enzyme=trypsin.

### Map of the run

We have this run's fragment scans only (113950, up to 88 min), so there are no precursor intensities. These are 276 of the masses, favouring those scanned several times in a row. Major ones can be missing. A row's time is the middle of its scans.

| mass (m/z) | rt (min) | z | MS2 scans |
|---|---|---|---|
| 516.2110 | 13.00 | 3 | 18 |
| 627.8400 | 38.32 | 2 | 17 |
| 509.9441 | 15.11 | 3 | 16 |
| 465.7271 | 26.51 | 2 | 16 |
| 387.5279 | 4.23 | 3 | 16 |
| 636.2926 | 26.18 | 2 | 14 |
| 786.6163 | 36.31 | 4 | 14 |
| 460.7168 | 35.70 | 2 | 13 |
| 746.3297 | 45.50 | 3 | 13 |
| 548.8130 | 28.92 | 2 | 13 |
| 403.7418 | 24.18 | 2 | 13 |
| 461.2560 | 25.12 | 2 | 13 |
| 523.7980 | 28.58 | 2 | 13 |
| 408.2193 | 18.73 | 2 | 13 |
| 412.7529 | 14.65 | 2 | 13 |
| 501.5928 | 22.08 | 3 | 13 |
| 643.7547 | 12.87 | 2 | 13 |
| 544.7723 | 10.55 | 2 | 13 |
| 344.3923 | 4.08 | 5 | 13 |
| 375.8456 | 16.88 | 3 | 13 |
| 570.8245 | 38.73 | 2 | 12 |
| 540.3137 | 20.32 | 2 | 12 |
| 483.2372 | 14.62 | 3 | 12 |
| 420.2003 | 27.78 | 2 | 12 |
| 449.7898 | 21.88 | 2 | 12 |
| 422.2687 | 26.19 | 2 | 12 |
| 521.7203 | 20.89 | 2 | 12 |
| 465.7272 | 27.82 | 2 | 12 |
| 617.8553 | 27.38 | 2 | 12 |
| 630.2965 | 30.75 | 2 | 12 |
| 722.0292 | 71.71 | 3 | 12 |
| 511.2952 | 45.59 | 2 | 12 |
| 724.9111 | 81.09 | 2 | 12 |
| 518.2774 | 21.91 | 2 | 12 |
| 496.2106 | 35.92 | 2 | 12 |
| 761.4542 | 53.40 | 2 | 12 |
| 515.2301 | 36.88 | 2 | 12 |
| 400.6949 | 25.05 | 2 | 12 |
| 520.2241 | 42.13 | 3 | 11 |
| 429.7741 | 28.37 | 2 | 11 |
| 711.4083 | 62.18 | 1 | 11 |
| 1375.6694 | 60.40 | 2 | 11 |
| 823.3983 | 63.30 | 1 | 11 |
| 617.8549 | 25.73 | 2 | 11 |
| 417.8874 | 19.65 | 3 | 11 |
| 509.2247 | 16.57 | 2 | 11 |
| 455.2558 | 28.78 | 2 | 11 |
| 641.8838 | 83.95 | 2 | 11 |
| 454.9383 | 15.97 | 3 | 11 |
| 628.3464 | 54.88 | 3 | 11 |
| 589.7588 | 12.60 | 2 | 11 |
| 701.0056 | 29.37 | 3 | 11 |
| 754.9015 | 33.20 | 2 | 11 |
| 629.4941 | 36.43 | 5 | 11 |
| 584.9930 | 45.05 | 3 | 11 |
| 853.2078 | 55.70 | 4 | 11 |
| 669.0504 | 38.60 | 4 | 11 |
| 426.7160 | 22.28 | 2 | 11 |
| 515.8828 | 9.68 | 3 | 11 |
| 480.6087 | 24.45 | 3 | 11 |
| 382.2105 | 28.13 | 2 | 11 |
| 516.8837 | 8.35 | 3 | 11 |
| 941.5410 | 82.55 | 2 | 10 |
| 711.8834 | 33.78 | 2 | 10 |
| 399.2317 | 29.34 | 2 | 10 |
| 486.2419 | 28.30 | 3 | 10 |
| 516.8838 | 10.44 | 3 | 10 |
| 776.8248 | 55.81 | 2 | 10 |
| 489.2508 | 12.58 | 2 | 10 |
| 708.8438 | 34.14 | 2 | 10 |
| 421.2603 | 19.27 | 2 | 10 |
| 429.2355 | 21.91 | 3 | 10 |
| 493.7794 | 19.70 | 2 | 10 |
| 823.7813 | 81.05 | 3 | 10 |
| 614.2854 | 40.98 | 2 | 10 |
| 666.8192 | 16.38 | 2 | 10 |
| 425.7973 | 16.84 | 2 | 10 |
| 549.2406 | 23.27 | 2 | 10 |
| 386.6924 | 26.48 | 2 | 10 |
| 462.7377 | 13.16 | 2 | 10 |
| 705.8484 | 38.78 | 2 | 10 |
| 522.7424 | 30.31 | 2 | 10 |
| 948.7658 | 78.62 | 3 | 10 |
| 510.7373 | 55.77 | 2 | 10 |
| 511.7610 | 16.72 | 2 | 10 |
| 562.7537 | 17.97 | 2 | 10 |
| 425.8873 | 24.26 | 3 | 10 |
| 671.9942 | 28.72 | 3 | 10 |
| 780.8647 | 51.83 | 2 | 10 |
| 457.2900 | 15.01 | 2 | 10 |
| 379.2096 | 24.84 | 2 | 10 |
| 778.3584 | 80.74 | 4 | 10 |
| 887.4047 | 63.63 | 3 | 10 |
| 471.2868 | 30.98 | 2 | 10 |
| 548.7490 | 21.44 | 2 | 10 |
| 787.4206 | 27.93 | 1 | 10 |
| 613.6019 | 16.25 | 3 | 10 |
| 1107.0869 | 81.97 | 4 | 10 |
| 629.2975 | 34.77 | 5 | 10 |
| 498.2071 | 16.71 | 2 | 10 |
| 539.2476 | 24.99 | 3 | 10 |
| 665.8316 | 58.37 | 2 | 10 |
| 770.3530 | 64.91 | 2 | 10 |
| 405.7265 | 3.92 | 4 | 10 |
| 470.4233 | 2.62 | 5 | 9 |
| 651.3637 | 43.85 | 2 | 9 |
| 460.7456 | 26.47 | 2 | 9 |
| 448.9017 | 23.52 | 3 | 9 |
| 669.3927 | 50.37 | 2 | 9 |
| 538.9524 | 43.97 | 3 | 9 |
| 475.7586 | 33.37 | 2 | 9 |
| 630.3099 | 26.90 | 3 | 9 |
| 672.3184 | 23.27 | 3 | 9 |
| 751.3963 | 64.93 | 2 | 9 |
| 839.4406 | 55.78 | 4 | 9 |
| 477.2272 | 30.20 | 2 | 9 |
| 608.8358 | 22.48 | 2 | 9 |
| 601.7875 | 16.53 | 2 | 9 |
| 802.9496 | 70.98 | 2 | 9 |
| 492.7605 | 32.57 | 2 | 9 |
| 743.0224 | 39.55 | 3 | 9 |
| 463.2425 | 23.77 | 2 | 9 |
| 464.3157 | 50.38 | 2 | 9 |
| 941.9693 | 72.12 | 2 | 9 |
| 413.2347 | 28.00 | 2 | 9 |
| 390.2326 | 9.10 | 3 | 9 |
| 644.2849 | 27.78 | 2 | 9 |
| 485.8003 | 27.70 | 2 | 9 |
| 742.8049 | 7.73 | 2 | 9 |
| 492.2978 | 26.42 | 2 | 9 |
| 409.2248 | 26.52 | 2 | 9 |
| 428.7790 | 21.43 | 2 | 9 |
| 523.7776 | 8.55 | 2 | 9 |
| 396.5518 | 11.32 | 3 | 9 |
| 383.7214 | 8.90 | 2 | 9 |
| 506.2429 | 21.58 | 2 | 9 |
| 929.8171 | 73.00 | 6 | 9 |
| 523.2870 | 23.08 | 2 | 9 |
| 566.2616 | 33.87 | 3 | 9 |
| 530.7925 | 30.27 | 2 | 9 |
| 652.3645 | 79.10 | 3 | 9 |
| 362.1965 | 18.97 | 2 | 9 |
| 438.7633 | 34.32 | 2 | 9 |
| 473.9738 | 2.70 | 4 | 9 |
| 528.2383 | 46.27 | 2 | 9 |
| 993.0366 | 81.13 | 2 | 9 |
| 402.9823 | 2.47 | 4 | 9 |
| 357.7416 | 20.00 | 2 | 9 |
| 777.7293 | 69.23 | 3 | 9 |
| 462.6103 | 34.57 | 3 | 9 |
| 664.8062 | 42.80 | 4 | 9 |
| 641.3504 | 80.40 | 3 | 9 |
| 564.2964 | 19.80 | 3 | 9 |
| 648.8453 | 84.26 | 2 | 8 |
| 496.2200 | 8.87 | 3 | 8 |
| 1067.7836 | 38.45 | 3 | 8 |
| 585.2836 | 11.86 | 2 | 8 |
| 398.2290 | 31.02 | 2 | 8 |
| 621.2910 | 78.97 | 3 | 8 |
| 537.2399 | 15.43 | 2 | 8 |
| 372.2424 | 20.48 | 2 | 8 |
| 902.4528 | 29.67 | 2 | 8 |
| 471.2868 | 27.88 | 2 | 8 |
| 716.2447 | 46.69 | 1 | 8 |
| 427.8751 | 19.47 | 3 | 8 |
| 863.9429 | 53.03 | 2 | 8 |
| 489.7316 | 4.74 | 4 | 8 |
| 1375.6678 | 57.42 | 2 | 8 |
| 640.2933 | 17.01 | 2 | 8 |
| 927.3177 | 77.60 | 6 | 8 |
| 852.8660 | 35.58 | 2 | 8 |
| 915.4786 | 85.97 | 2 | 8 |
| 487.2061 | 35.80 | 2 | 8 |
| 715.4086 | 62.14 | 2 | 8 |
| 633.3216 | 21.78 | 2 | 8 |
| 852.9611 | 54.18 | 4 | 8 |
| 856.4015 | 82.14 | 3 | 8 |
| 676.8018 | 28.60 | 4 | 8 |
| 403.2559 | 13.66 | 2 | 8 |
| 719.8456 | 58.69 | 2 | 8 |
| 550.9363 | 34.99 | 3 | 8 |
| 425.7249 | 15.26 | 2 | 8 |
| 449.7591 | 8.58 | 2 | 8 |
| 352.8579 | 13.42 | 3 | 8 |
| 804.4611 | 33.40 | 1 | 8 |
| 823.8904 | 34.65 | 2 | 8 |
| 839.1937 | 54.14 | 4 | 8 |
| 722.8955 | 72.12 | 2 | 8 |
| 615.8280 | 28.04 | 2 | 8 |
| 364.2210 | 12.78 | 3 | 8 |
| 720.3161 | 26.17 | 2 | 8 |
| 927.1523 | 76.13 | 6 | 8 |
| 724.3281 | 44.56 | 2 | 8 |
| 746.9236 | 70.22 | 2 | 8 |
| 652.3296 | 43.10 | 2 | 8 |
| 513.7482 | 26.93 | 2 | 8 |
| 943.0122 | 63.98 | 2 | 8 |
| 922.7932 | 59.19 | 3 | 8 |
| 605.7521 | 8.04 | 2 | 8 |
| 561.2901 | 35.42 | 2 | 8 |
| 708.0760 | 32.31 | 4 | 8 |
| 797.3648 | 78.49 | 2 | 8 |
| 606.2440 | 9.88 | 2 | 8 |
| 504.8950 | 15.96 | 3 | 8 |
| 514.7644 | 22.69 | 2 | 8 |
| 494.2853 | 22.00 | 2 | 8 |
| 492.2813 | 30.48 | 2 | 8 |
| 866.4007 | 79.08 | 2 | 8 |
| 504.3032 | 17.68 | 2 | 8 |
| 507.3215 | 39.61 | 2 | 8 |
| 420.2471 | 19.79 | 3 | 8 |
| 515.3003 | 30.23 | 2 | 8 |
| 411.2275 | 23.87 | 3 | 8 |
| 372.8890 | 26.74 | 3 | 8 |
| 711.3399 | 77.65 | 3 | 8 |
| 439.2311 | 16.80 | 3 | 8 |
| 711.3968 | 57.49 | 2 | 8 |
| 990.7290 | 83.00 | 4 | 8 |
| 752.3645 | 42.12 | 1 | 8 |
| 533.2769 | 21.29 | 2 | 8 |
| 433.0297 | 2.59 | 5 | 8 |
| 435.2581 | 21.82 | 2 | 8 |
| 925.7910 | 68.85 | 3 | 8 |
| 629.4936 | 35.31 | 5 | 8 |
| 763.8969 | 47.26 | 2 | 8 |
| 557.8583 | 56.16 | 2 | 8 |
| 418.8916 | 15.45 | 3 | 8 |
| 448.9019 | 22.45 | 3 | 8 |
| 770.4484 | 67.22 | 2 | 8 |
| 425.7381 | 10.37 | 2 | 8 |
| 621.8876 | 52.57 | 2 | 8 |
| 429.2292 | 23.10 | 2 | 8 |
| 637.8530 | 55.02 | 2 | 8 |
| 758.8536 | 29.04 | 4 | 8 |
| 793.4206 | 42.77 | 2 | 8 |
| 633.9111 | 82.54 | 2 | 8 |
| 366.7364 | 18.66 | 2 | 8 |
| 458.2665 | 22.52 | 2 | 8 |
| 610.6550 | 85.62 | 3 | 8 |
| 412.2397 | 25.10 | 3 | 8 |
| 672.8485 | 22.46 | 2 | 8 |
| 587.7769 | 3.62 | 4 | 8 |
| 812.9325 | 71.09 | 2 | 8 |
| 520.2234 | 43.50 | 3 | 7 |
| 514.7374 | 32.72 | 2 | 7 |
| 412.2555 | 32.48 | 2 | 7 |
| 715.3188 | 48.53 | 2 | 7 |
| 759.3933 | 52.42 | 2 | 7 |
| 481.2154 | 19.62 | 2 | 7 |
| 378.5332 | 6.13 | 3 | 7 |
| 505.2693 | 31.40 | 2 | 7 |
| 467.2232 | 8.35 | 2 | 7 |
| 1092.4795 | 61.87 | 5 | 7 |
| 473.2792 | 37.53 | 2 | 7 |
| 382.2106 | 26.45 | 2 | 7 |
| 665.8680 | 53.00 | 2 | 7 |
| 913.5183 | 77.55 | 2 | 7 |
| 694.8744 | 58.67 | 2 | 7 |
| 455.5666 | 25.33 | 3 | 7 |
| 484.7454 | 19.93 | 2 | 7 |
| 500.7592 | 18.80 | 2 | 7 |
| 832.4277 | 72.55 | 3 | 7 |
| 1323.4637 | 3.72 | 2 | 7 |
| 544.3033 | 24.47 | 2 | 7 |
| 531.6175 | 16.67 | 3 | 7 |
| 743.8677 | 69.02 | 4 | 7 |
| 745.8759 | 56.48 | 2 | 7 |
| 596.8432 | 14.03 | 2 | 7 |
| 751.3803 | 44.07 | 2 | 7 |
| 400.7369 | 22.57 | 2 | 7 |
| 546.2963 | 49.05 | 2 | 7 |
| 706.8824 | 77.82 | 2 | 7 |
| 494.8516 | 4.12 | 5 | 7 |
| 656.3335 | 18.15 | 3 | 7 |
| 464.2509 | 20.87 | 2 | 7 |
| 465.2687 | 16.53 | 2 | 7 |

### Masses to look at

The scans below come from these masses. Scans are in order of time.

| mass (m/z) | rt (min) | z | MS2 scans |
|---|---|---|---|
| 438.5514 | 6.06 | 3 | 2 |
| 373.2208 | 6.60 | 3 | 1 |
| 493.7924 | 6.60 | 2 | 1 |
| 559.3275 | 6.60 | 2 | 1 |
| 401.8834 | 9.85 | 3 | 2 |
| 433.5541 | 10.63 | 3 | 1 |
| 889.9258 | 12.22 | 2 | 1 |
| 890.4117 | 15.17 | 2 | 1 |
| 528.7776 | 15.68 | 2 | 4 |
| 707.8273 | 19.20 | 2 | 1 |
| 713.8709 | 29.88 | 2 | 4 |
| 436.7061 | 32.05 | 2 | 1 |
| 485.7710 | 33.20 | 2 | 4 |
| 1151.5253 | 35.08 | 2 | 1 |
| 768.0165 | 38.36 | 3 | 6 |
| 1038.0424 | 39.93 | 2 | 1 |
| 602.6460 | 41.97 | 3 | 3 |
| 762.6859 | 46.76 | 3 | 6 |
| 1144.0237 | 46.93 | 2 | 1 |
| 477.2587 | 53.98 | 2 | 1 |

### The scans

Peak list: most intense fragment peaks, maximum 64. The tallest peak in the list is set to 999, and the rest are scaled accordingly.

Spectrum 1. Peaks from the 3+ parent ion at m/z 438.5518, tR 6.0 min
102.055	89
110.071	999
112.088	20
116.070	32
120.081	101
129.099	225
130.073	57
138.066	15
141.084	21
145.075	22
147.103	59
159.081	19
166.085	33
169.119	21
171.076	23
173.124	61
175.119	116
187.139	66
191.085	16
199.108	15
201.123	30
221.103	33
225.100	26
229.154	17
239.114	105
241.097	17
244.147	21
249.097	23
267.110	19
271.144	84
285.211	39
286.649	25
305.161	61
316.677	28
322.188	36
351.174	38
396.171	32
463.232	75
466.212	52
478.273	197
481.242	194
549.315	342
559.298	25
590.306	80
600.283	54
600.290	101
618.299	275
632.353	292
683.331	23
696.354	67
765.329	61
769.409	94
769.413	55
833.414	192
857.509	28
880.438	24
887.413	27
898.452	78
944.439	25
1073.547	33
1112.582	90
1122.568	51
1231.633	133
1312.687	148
Peptide: HTLEHM(ox)AGVFR
Probability: 99%
Close rivals: -
Annotation:
- imm. E, 102.055
- imm. H, 110.071
- imm. R-NH3, 112.088
- imm. F, 120.081
- y1, 175.119
- b2-H2O, 221.103
- b2, 239.114
- int EH-H2O, 249.097
- int EH, 267.110
- y2-NH3, 305.161
- y2, 322.188
- b4-H2O, 463.232
- y4, 478.273
- b4, 481.242
- y5, 549.315
- a5, 590.306
- b5-H2O, 600.290
- b5, 618.299
- y6-CH4SO, 632.353
- y6, 696.354
- b6, 765.329
- y7-CH4SO, 769.409
- y7, 833.414
- y8-CH4SO, 898.452
- y8-H2O, 944.439
- y10-CH4SO, 1112.582

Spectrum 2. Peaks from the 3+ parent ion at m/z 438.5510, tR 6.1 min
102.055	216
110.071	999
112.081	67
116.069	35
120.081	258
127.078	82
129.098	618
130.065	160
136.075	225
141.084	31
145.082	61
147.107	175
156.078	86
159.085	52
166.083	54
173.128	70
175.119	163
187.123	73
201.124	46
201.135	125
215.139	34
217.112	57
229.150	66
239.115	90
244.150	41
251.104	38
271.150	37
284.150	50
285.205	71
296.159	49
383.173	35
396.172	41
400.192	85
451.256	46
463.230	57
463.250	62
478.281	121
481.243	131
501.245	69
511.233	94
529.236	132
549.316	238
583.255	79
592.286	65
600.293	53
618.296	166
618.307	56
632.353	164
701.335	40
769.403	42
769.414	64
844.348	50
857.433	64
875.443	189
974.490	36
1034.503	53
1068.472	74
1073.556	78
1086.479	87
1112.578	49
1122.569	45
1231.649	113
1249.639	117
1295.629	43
The same precursor as scan 1 and at about the same time. Shared peaks include that scan's b2, b4, b5, y1, y4 and y5.
Peptide: HTLEHM(ox)AGVFR
Probability: 99%
Close rivals: -
Annotation:
- imm. E, 102.055
- imm. H, 110.071
- imm. F, 120.081
- y1, 175.119
- b2, 239.115
- b6²⁺, 383.173
- b4-H2O, 463.230
- y4, 478.281
- b4, 481.243
- y5, 549.316
- b5-H2O, 600.293
- b5, 618.296
- y6-CH4SO, 632.353
- b6-CH4SO, 701.335
- y7-CH4SO, 769.414

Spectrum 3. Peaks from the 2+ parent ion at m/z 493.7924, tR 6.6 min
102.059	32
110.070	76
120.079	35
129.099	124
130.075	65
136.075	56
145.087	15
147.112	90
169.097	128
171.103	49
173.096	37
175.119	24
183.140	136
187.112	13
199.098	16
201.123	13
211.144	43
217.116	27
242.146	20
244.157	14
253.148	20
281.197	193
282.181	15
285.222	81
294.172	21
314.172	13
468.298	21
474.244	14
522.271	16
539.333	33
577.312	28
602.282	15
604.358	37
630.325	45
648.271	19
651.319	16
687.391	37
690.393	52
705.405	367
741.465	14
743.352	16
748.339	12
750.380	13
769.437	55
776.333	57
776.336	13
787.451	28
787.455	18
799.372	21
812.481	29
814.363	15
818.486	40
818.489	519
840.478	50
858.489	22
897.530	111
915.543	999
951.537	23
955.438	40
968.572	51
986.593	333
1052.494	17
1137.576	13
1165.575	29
Peptide: APLTRPGFK
Probability: 98%
Close rivals: -
Annotation:
- imm. F, 120.079
- y1, 147.112
- b2, 169.097
- int PL, 211.144
- b3, 282.181
- y5-NH3²⁺, 294.172
- b5, 539.333
- y5, 604.358
- y6-H2O, 687.391
- y6, 705.405
- a8, 812.481
- y7, 818.489
- b8, 840.478
- y8-H2O, 897.530
- y8, 915.543

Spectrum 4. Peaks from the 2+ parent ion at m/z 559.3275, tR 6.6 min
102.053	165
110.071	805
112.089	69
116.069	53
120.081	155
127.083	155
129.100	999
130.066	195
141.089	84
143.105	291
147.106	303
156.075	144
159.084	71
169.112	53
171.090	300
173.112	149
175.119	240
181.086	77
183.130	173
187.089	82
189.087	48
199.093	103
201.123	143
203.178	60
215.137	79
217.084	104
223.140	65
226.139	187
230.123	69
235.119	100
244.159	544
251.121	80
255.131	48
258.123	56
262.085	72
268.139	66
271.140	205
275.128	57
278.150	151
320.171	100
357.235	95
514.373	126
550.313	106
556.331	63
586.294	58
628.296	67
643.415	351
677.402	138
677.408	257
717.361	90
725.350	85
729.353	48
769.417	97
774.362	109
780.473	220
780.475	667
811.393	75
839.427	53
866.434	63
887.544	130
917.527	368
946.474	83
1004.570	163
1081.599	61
Peptide: LSHHEILLR
Probability: 99%
Close rivals: -
Annotation:
- imm. H, 110.071
- y1, 175.119
- b2, 201.123
- b3-H2O, 320.171
- y4, 514.373
- y5, 643.415
- b6, 717.361
- y6, 780.473
- y7, 917.527
- y8, 1004.570

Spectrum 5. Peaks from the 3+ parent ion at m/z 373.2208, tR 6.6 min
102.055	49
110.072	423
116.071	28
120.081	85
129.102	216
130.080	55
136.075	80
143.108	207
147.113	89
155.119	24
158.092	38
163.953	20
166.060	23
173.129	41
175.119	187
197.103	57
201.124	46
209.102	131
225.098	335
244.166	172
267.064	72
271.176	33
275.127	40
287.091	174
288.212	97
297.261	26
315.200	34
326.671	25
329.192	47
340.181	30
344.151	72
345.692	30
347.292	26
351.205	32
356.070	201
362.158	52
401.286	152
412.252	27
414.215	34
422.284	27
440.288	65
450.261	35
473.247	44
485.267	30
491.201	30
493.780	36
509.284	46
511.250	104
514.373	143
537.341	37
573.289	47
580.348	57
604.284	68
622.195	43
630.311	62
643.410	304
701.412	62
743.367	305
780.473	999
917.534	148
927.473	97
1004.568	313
Same neutral mass as scan 4, at another charge and at about the same time. Recurring here: that scan's b2, y1, y4, y5, y6, y7 and y8.
Peptide: LSHHEILLR
Probability: 99%
Close rivals: -
Annotation:
- imm. E, 102.055
- imm. H, 110.072
- y1-NH3, 158.092
- a2, 173.129
- y1, 175.119
- int SH-CO, 197.103
- b2, 201.124
- int SH, 225.098
- y2-NH3, 271.176
- int HH, 275.127
- int SHH, 362.158
- y3, 401.286
- y7-H2O²⁺, 450.261
- int SHHE, 491.201
- y8-H2O²⁺, 493.780
- y4, 514.373
- b5, 604.284
- y5, 643.410
- y6, 780.473
- y7, 917.534
- y8, 1004.568

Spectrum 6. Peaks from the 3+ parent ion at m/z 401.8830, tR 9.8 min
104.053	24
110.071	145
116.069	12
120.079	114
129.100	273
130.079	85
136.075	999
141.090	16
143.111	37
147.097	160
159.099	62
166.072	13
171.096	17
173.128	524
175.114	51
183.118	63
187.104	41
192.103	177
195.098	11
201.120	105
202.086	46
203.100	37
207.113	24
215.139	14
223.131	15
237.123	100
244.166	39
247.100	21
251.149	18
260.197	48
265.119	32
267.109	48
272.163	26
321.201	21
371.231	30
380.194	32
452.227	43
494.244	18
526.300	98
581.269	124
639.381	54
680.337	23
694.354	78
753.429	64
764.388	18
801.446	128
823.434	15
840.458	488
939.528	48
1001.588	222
Peptide: YTVSNLHELK
Probability: 99%
Close rivals: -
Annotation:
- imm. H, 110.071
- imm. Y, 136.075
- a2, 237.123
- int LH, 251.149
- y2, 260.197
- b2, 265.119
- int HE, 267.109
- y3-H2O, 371.231
- int LHE, 380.194
- int SNLH, 452.227
- y4, 526.300
- y5, 639.381
- y6, 753.429
- y7-NH3, 823.434
- y7, 840.458
- y8, 939.528

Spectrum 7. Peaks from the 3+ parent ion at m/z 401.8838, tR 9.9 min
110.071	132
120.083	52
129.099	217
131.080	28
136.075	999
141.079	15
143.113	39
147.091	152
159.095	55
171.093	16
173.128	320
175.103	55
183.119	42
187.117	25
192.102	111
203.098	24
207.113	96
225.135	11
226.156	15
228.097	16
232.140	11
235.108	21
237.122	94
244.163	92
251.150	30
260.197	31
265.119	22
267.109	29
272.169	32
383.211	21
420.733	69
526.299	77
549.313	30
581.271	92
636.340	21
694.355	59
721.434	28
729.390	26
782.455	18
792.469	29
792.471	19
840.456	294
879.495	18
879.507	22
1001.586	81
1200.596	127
Same precursor as scan 6 and at about the same time. Recurring here: that scan's b2, y2, y4 and y7.
Peptide: YTVSNLHELK
Probability: 90%
Close rivals: -
Annotation:
- imm. H, 110.071
- imm. Y, 136.075
- a2, 237.122
- int LH, 251.150
- y2, 260.197
- b2, 265.119
- int HE, 267.109
- y7²⁺, 420.733
- y4, 526.299
- y7, 840.456

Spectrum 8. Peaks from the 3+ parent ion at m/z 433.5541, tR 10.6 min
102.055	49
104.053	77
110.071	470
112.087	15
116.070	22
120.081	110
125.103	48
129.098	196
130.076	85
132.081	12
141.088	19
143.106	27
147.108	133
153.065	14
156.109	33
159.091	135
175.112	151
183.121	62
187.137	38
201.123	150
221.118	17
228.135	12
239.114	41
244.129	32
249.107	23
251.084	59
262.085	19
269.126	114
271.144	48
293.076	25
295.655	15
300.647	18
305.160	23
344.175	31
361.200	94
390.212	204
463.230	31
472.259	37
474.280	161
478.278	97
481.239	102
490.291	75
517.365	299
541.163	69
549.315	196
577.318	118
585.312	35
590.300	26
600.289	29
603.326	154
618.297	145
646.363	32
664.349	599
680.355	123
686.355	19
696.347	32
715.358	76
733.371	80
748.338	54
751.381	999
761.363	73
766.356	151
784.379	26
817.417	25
Peptide: HTLEHMAGVFR at M+1
Probability: 99%
Close rivals: -
Annotation:
- imm. E, 102.055
- imm. M, 104.053
- imm. H, 110.071
- imm. R-NH3, 112.087
- imm. F, 120.081
- int AGV, 228.135
- b2, 239.114
- b5-H2O²⁺, 300.647
- y2-NH3, 305.160
- b4-H2O, 463.230
- y4, 478.278
- b4, 481.239
- y5, 549.315
- b5-H2O, 600.289
- b5, 618.297
- y6, 680.355
- y7, 817.417

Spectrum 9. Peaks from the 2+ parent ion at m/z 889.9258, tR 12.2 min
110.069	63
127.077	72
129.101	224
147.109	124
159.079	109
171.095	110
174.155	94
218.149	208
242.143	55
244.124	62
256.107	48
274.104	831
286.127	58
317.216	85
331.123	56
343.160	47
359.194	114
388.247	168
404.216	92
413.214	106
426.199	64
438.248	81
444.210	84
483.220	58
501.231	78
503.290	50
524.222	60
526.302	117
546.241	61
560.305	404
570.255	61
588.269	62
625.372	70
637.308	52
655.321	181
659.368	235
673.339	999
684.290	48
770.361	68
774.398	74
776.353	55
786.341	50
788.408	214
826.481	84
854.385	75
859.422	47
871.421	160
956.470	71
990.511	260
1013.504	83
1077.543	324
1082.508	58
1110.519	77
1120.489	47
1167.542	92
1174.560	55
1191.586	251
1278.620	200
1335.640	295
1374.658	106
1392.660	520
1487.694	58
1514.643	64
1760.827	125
Peptide: TGDLGGSNSTTEVGDAVAK
Probability: 99%
Close rivals: -
Annotation:
- y1-H2O, 129.101
- b2, 159.079
- y2, 218.149
- b3, 274.104
- y3, 317.216
- int GDLG, 343.160
- b5-H2O, 426.199
- b5, 444.210
- b6-H2O, 483.220
- b6, 501.231
- y6, 560.305
- b7-H2O, 570.255
- b7, 588.269
- y7, 659.368
- b8-H2O, 684.290
- y8, 788.408
- y10, 990.511
- y11, 1077.543
- y12-NH3, 1174.560
- y12, 1191.586
- y13, 1278.620
- y14, 1335.640
- y15-H2O, 1374.658
- y15, 1392.660

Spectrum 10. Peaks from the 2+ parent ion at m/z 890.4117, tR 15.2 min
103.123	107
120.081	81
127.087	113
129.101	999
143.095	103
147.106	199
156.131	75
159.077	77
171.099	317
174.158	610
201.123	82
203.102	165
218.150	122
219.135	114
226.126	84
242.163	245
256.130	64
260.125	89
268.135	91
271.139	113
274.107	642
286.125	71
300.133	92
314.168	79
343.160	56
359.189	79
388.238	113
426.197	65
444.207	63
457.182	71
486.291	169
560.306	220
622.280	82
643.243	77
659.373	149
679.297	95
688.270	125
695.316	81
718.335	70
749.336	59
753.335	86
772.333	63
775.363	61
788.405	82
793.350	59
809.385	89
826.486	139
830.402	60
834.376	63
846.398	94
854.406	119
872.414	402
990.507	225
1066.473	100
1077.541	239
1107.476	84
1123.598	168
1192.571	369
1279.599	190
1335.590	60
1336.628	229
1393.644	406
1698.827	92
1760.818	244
Compared with scan 9, this peptide measures about 0.97 Da heavier. Recurring here: scan 9's b3, b5, y2, y6, y7, y8, y10 and y11. Shifted by that mass: that scan's y12 to 1192.571, y13 to 1279.599, y14 to 1336.628, y15 to 1393.644.
Peptide: TGDLGGSN(deam)STTEVGDAVAK
Probability: 99%
Close rivals: -
Annotation:
- y1-H2O, 129.101
- b2, 159.077
- y2-NH3, 201.123
- y2, 218.150
- b3, 274.107
- int GDLG, 343.160
- b5-H2O, 426.197
- b5, 444.207
- y6, 560.306
- y7, 659.373
- y8, 788.405
- y10, 990.507
- y11, 1077.541
- y12, 1192.571
- y13, 1279.599
- y14, 1336.628
- y15, 1393.644

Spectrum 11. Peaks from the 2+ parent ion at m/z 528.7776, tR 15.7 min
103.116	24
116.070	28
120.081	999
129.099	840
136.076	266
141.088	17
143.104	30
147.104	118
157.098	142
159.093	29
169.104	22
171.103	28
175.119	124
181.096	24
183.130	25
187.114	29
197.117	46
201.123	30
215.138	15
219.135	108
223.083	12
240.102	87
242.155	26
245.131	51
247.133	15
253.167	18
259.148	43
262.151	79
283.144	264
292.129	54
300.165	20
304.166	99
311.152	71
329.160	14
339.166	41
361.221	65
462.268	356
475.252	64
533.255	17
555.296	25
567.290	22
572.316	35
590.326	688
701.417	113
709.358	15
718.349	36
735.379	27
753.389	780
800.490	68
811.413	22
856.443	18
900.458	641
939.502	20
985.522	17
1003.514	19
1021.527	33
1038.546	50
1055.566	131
Peptide: GVFYQTVSR
Probability: 99%
Close rivals: -
Annotation:
- imm. F, 120.081
- imm. Y, 136.076
- b2, 157.098
- y1, 175.119
- int TV, 201.123
- y2, 262.151
- int YQ, 292.129
- b3, 304.166
- y3, 361.221
- y4, 462.268
- y5-H2O, 572.316
- y5, 590.326
- y6-H2O, 735.379
- y6, 753.389
- y7, 900.458

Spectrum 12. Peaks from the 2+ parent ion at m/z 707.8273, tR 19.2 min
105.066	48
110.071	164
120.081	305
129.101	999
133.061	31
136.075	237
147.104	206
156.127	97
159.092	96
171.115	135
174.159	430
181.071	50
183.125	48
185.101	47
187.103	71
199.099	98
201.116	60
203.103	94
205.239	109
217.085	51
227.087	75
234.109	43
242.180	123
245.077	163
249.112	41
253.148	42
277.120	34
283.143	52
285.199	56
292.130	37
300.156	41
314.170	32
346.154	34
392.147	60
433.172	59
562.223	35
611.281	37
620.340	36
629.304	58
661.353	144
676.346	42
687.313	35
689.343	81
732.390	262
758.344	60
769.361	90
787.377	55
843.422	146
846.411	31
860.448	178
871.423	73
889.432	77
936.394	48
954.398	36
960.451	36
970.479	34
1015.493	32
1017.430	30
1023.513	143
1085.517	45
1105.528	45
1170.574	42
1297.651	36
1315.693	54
Peptide: EDFYQASQEGIK
Probability: 90%
Close rivals: -
Annotation:
- imm. F, 120.081
- y1-H2O, 129.101
- imm. Y, 136.075
- a2, 217.085
- b2, 245.077
- int EGI, 300.156
- b3, 392.147
- y6, 661.353
- y7, 732.390
- y8-NH3, 843.422
- y8, 860.448
- y9, 1023.513
- y10, 1170.574

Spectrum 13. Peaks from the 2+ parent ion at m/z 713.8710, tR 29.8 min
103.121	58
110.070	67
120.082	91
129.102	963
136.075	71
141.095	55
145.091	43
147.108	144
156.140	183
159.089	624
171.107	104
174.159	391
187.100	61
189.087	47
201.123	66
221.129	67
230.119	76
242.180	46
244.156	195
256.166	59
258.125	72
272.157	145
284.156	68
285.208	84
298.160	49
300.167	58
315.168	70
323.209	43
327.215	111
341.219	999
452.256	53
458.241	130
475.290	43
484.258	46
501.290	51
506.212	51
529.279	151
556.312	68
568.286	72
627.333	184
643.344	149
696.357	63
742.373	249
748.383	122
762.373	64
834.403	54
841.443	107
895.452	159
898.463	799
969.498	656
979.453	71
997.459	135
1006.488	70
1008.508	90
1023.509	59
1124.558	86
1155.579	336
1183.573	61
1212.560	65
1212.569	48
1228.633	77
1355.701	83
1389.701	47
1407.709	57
Peptide: TGIWAGVDASQPPK
Probability: 99%
Close rivals: -
Annotation:
- y1-H2O, 129.102
- imm. W, 159.089
- int WA, 258.125
- b3, 272.157
- y3-H2O, 323.209
- y3, 341.219
- y4-NH3, 452.256
- b4, 458.241
- b5, 529.279
- y5, 556.312
- b6-H2O, 568.286
- y7, 742.373
- y8, 841.443
- y9, 898.463
- y10, 969.498
- y11, 1155.579
- b12, 1183.573

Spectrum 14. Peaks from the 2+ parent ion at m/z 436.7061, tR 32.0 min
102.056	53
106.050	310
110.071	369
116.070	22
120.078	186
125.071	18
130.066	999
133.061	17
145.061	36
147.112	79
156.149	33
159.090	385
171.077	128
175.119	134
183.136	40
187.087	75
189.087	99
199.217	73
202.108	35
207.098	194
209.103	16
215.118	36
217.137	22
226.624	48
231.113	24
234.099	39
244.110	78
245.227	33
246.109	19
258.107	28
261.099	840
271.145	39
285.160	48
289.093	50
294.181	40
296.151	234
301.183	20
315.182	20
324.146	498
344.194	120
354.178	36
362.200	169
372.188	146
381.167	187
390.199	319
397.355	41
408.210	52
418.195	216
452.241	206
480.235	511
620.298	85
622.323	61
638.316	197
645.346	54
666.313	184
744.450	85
Peptide: HWGVWTS
Probability: 95%
Close rivals: -
Annotation:
- y1, 106.050
- imm. H, 110.071
- imm. W, 159.090
- y2-H2O, 189.087
- y2, 207.098
- a2, 296.151
- b2, 324.146
- b3, 381.167
- a4, 452.241
- b4, 480.235
- a5, 638.316
- b5, 666.313

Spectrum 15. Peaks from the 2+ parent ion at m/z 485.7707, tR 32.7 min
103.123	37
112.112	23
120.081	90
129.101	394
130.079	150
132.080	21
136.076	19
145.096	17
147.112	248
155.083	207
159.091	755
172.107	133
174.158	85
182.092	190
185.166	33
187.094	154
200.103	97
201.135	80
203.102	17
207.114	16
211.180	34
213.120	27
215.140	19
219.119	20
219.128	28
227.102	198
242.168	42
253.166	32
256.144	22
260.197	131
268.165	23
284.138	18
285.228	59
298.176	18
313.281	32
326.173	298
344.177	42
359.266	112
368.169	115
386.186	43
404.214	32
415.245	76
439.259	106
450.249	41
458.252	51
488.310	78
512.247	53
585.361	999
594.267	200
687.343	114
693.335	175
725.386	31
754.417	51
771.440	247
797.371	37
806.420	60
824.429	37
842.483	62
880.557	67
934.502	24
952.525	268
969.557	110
Peptide: QAWPEVLK
Probability: 99%
Close rivals: -
Annotation:
- y1-H2O, 129.101
- y1, 147.112
- imm. W, 159.091
- a2, 172.107
- b2-H2O, 182.092
- b2, 200.103
- int PE, 227.102
- int WP-CO, 256.144
- y2, 260.197
- int WP, 284.138
- int PEV, 326.173
- y3, 359.266
- b3-H2O, 368.169
- b3, 386.186
- int PEVL, 439.259
- y4, 488.310
- int WPEV, 512.247
- y5, 585.361
- b5-H2O, 594.267
- b6-H2O, 693.335
- y6-NH3, 754.417
- y6, 771.440
- b7-H2O, 806.420
- b7, 824.429
- y7, 842.483

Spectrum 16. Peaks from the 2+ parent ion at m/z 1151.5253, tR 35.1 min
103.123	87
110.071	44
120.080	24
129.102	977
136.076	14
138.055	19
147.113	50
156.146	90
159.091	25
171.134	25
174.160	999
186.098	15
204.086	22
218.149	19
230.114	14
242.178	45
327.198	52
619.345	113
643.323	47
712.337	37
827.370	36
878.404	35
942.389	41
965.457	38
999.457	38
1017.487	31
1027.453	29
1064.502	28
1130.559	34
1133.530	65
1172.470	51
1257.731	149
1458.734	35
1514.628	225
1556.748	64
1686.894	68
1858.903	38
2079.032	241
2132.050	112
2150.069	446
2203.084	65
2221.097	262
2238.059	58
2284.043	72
Peptide: LTQHYSTWITEDDFAEM(ox)AK
Probability: 90%
Close rivals: -
Annotation:
- imm. H, 110.071
- imm. F, 120.080
- y1-H2O, 129.102
- imm. Y, 136.076
- y1, 147.113
- imm. W, 159.091
- y2, 218.149
- b5, 643.323
- y6, 712.337
- y7, 827.370
- y8, 942.389
- b8-H2O, 999.457
- b8, 1017.487
- b9, 1130.559
- y10, 1172.470

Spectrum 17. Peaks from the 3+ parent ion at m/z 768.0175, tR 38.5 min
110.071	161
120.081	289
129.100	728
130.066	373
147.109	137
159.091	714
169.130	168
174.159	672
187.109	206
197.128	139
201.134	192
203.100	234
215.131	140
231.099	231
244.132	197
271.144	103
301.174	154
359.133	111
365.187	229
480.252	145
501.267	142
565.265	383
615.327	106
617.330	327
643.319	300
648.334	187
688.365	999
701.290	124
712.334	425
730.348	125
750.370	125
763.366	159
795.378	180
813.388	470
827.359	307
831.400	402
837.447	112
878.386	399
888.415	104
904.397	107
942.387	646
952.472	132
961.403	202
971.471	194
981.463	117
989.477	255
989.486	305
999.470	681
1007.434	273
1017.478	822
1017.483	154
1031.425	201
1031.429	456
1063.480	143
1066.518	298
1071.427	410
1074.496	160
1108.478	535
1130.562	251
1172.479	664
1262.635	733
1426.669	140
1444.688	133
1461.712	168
The same neutral mass as scan 16, at another charge, but 3 min later. Shared peaks include scan 16's b5, b8, b9, y6, y7, y8 and y10.
Peptide: LTQHYSTWITEDDFAEM(ox)AK
Probability: 99%
Close rivals: -
Annotation:
- imm. H, 110.071
- imm. F, 120.081
- imm. W, 159.091
- b2-H2O, 197.128
- int TE, 231.099
- y3, 365.187
- b4, 480.252
- y5-CH4SO, 501.267
- y5, 565.265
- a5, 615.327
- b5, 643.319
- y6-CH4SO, 648.334
- y6, 712.334
- b6, 730.348
- y7-CH4SO, 763.366
- b7-H2O, 813.388
- y7, 827.359
- b7, 831.400
- y8-CH4SO, 878.386
- y8, 942.387
- a8, 989.486
- b8-H2O, 999.470
- y9-CH4SO, 1007.434
- b8, 1017.478
- y9, 1071.427
- y10-CH4SO, 1108.478
- b9, 1130.562
- y10, 1172.479

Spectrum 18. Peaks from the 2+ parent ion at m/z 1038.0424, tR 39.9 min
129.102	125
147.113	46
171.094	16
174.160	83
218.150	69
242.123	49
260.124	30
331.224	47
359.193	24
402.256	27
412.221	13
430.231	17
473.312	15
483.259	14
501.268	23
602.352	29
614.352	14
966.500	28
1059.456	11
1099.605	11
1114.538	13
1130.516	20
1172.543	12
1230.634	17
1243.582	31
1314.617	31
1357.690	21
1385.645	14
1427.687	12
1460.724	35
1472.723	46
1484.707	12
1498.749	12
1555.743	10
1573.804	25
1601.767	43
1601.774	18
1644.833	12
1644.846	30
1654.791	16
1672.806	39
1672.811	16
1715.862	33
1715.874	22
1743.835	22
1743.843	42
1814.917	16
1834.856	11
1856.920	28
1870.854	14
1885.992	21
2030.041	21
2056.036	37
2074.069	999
Peptide: TSAVAALTEVREEDEAALAK at M+1
Probability: 99%
Close rivals: -
Annotation:
- y1-H2O, 129.102
- y1, 147.113
- y2, 218.150
- b3, 260.124
- b4, 359.193
- b5-H2O, 412.221
- b5, 430.231
- y5, 473.312
- b6-H2O, 483.259
- b6, 501.268
- y6, 602.352
- b7, 614.352
- b11, 1099.605
- y10-NH3, 1114.538
- y11, 1230.634
- b13, 1357.690
- y13, 1460.724
- b14, 1472.723
- y14, 1573.804
- b15, 1601.767
- y15, 1644.846
- b16-H2O, 1654.791
- b16, 1672.806
- y16, 1715.874
- b17, 1743.843
- b18, 1856.920
- y18, 1885.992
- p, 2074.069

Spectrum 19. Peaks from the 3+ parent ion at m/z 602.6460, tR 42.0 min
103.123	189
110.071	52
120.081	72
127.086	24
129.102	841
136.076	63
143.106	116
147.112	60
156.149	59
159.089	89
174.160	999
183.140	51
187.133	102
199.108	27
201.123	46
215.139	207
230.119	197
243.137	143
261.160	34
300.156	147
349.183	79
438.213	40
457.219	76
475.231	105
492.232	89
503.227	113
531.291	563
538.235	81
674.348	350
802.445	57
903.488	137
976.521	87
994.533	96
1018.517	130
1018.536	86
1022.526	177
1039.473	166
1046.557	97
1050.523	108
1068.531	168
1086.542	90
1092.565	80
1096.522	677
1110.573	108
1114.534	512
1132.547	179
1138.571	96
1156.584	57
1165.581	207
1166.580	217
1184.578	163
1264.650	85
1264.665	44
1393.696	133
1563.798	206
Peptide: LEGIEVFDTKPLDSSR
Probability: 99%
Close rivals: -
Annotation:
- imm. F, 120.081
- a2, 215.139
- b2, 243.137
- b3, 300.156
- y3, 349.183
- y6, 674.348
- y7, 802.445
- y8, 903.488
- y9, 1018.517
- y10, 1165.581
- y10 M+1, 1166.580
- y11, 1264.650
- y12, 1393.696
- y14, 1563.798

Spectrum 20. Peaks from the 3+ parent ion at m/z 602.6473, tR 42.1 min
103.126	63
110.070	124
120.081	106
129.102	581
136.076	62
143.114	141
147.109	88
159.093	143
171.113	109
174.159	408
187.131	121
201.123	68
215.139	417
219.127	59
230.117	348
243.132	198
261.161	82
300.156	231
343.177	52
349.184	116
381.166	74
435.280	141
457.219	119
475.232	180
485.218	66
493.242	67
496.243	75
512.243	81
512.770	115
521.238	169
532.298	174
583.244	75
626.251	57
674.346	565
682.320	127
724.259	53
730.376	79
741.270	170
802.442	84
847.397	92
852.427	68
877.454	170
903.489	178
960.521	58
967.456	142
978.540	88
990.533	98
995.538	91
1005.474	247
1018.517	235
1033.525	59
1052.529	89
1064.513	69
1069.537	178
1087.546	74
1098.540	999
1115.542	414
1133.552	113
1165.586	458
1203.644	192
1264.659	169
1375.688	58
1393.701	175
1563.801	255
Same precursor as scan 19 and at about the same time. The peaks in common include scan 19's y6, y7, y8, y9, y10, y11, y12 and y14.
Peptide: LEGIEVFDTKPLDSSR
Probability: 99%
Close rivals: -
Annotation:
- imm. F, 120.081
- a2, 215.139
- b2, 243.132
- b3, 300.156
- y3, 349.184
- y6, 674.346
- y7, 802.442
- y8, 903.489
- y9, 1018.517
- y10, 1165.586
- y11, 1264.659
- y12-H2O, 1375.688
- y12, 1393.701
- y14, 1563.801

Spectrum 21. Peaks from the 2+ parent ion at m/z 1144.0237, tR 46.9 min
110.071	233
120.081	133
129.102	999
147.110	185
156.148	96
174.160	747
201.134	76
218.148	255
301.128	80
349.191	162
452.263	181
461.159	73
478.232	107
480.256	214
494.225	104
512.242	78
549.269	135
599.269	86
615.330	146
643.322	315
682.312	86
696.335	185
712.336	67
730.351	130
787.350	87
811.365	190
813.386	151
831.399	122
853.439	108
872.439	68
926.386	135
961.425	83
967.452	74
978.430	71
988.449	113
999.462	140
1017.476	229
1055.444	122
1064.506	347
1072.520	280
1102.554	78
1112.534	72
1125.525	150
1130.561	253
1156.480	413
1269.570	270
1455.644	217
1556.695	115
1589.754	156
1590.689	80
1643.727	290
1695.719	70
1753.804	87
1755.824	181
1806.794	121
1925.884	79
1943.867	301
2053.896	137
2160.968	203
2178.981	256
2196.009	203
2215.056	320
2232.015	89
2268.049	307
Peptide: LTQHYSTWITEDDFAEMAK at M+1
Probability: 99%
Close rivals: -
Annotation:
- imm. H, 110.071
- imm. F, 120.081
- y1-H2O, 129.102
- y1, 147.110
- y2, 218.148
- int HY, 301.128
- y3, 349.191
- a4, 452.263
- y4, 478.232
- b4, 480.256
- y5, 549.269
- b5, 643.322
- y6, 696.335
- b6-H2O, 712.336
- b6, 730.351
- b13-NH3²⁺, 787.350
- y7, 811.365
- b7-H2O, 813.386
- b7, 831.399
- y8, 926.386
- b8-H2O, 999.462
- b8, 1017.476
- y9, 1055.444
- b9, 1130.561
- y10, 1156.480
- y11, 1269.570
- y12, 1455.644
- y13, 1556.695
- b13, 1590.689
- y14, 1643.727
- y15, 1806.794
- y16, 1943.867
- y17-H2O, 2053.896

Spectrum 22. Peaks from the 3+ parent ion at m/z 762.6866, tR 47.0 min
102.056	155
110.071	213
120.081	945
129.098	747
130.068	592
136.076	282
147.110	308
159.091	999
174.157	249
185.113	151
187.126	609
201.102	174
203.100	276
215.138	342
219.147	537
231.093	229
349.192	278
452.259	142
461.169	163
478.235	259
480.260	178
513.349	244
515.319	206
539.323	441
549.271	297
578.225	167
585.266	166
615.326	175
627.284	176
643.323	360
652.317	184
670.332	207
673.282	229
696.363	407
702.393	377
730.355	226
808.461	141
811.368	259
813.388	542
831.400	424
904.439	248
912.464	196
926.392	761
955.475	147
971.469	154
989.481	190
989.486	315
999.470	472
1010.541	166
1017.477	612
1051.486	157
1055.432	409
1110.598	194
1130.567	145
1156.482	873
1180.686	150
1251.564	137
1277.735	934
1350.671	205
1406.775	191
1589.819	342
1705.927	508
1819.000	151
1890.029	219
Compared with scan 17, this peptide measures about 15.99 Da lighter. Recurring here: scan 17's b4, b5, b6, b7, b8 and b9. Shifted by that mass: scan 17's y3 to 349.192, y5 to 549.271, y7 to 811.368, y8 to 926.392, y9 to 1055.432.
Peptide: LTQHYSTWITEDDFAEMAK
Probability: 99%
Close rivals: -
Annotation:
- imm. E, 102.056
- imm. H, 110.071
- imm. F, 120.081
- imm. Y, 136.076
- y1, 147.110
- imm. W, 159.091
- b2, 215.138
- y3, 349.192
- a4, 452.259
- y4, 478.235
- b4, 480.260
- y5, 549.271
- a5, 615.326
- b5, 643.323
- b6, 730.355
- y7, 811.368
- b7-H2O, 813.388
- b7, 831.400
- y8, 926.392
- a8, 989.486
- b8-H2O, 999.470
- b8, 1017.477
- y9, 1055.432
- b9, 1130.567
- y10, 1156.482
- y11-H2O, 1251.564

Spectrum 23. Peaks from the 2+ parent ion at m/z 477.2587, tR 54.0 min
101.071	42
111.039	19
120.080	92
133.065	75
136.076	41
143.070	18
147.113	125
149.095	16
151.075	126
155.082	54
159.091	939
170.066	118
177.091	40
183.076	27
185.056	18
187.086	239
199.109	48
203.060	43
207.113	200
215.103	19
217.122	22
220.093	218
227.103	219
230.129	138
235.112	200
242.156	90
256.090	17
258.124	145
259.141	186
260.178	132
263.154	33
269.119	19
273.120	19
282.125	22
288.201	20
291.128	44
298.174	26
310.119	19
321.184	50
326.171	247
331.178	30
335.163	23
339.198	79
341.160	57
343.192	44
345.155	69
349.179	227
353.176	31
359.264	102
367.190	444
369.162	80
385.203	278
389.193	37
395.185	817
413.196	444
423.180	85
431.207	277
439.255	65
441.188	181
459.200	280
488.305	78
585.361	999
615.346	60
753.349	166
Compared with scan 15, this peptide measures about 17.02 Da lighter. The peaks in common include that scan's y1, y3, y4 and y5. Shifted by that mass: scan 15's b2 to 183.076, b3 to 369.162.
Peptide: (pyro)-QAWPEVLK
Probability: 95%
Close rivals: -
Annotation:
- imm. Q, 101.071
- y1, 147.113
- a2, 155.082
- imm. W, 159.091
- b2, 183.076
- int PEV, 326.171
- a3, 341.160
- y3, 359.264
- b3, 369.162
- int PEVL, 439.255
- y4, 488.305
- y5, 585.361

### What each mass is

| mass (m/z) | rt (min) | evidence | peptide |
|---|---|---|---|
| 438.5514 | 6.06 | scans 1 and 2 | HTLEHM(ox)AGVFR |
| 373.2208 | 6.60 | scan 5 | LSHHEILLR |
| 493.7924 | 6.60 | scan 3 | APLTRPGFK |
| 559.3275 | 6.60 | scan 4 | LSHHEILLR |
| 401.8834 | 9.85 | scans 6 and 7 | YTVSNLHELK |
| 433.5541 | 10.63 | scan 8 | HTLEHMAGVFR at M+1 |
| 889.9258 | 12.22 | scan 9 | TGDLGGSNSTTEVGDAVAK |
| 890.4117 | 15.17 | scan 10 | TGDLGGSN(deam)STTEVGDAVAK |
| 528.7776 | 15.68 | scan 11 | GVFYQTVSR |
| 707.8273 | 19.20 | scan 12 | EDFYQASQEGIK |
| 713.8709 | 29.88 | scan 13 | TGIWAGVDASQPPK |
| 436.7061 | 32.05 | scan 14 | HWGVWTS |
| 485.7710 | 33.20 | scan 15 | QAWPEVLK |
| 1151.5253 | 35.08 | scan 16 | LTQHYSTWITEDDFAEM(ox)AK |
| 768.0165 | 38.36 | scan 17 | LTQHYSTWITEDDFAEM(ox)AK |
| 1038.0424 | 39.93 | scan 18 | TSAVAALTEVREEDEAALAK at M+1 |
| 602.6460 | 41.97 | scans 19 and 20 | LEGIEVFDTKPLDSSR |
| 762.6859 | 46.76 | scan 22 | LTQHYSTWITEDDFAEMAK |
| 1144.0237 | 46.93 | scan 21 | LTQHYSTWITEDDFAEMAK at M+1 |
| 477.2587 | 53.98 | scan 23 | (pyro)-QAWPEVLK |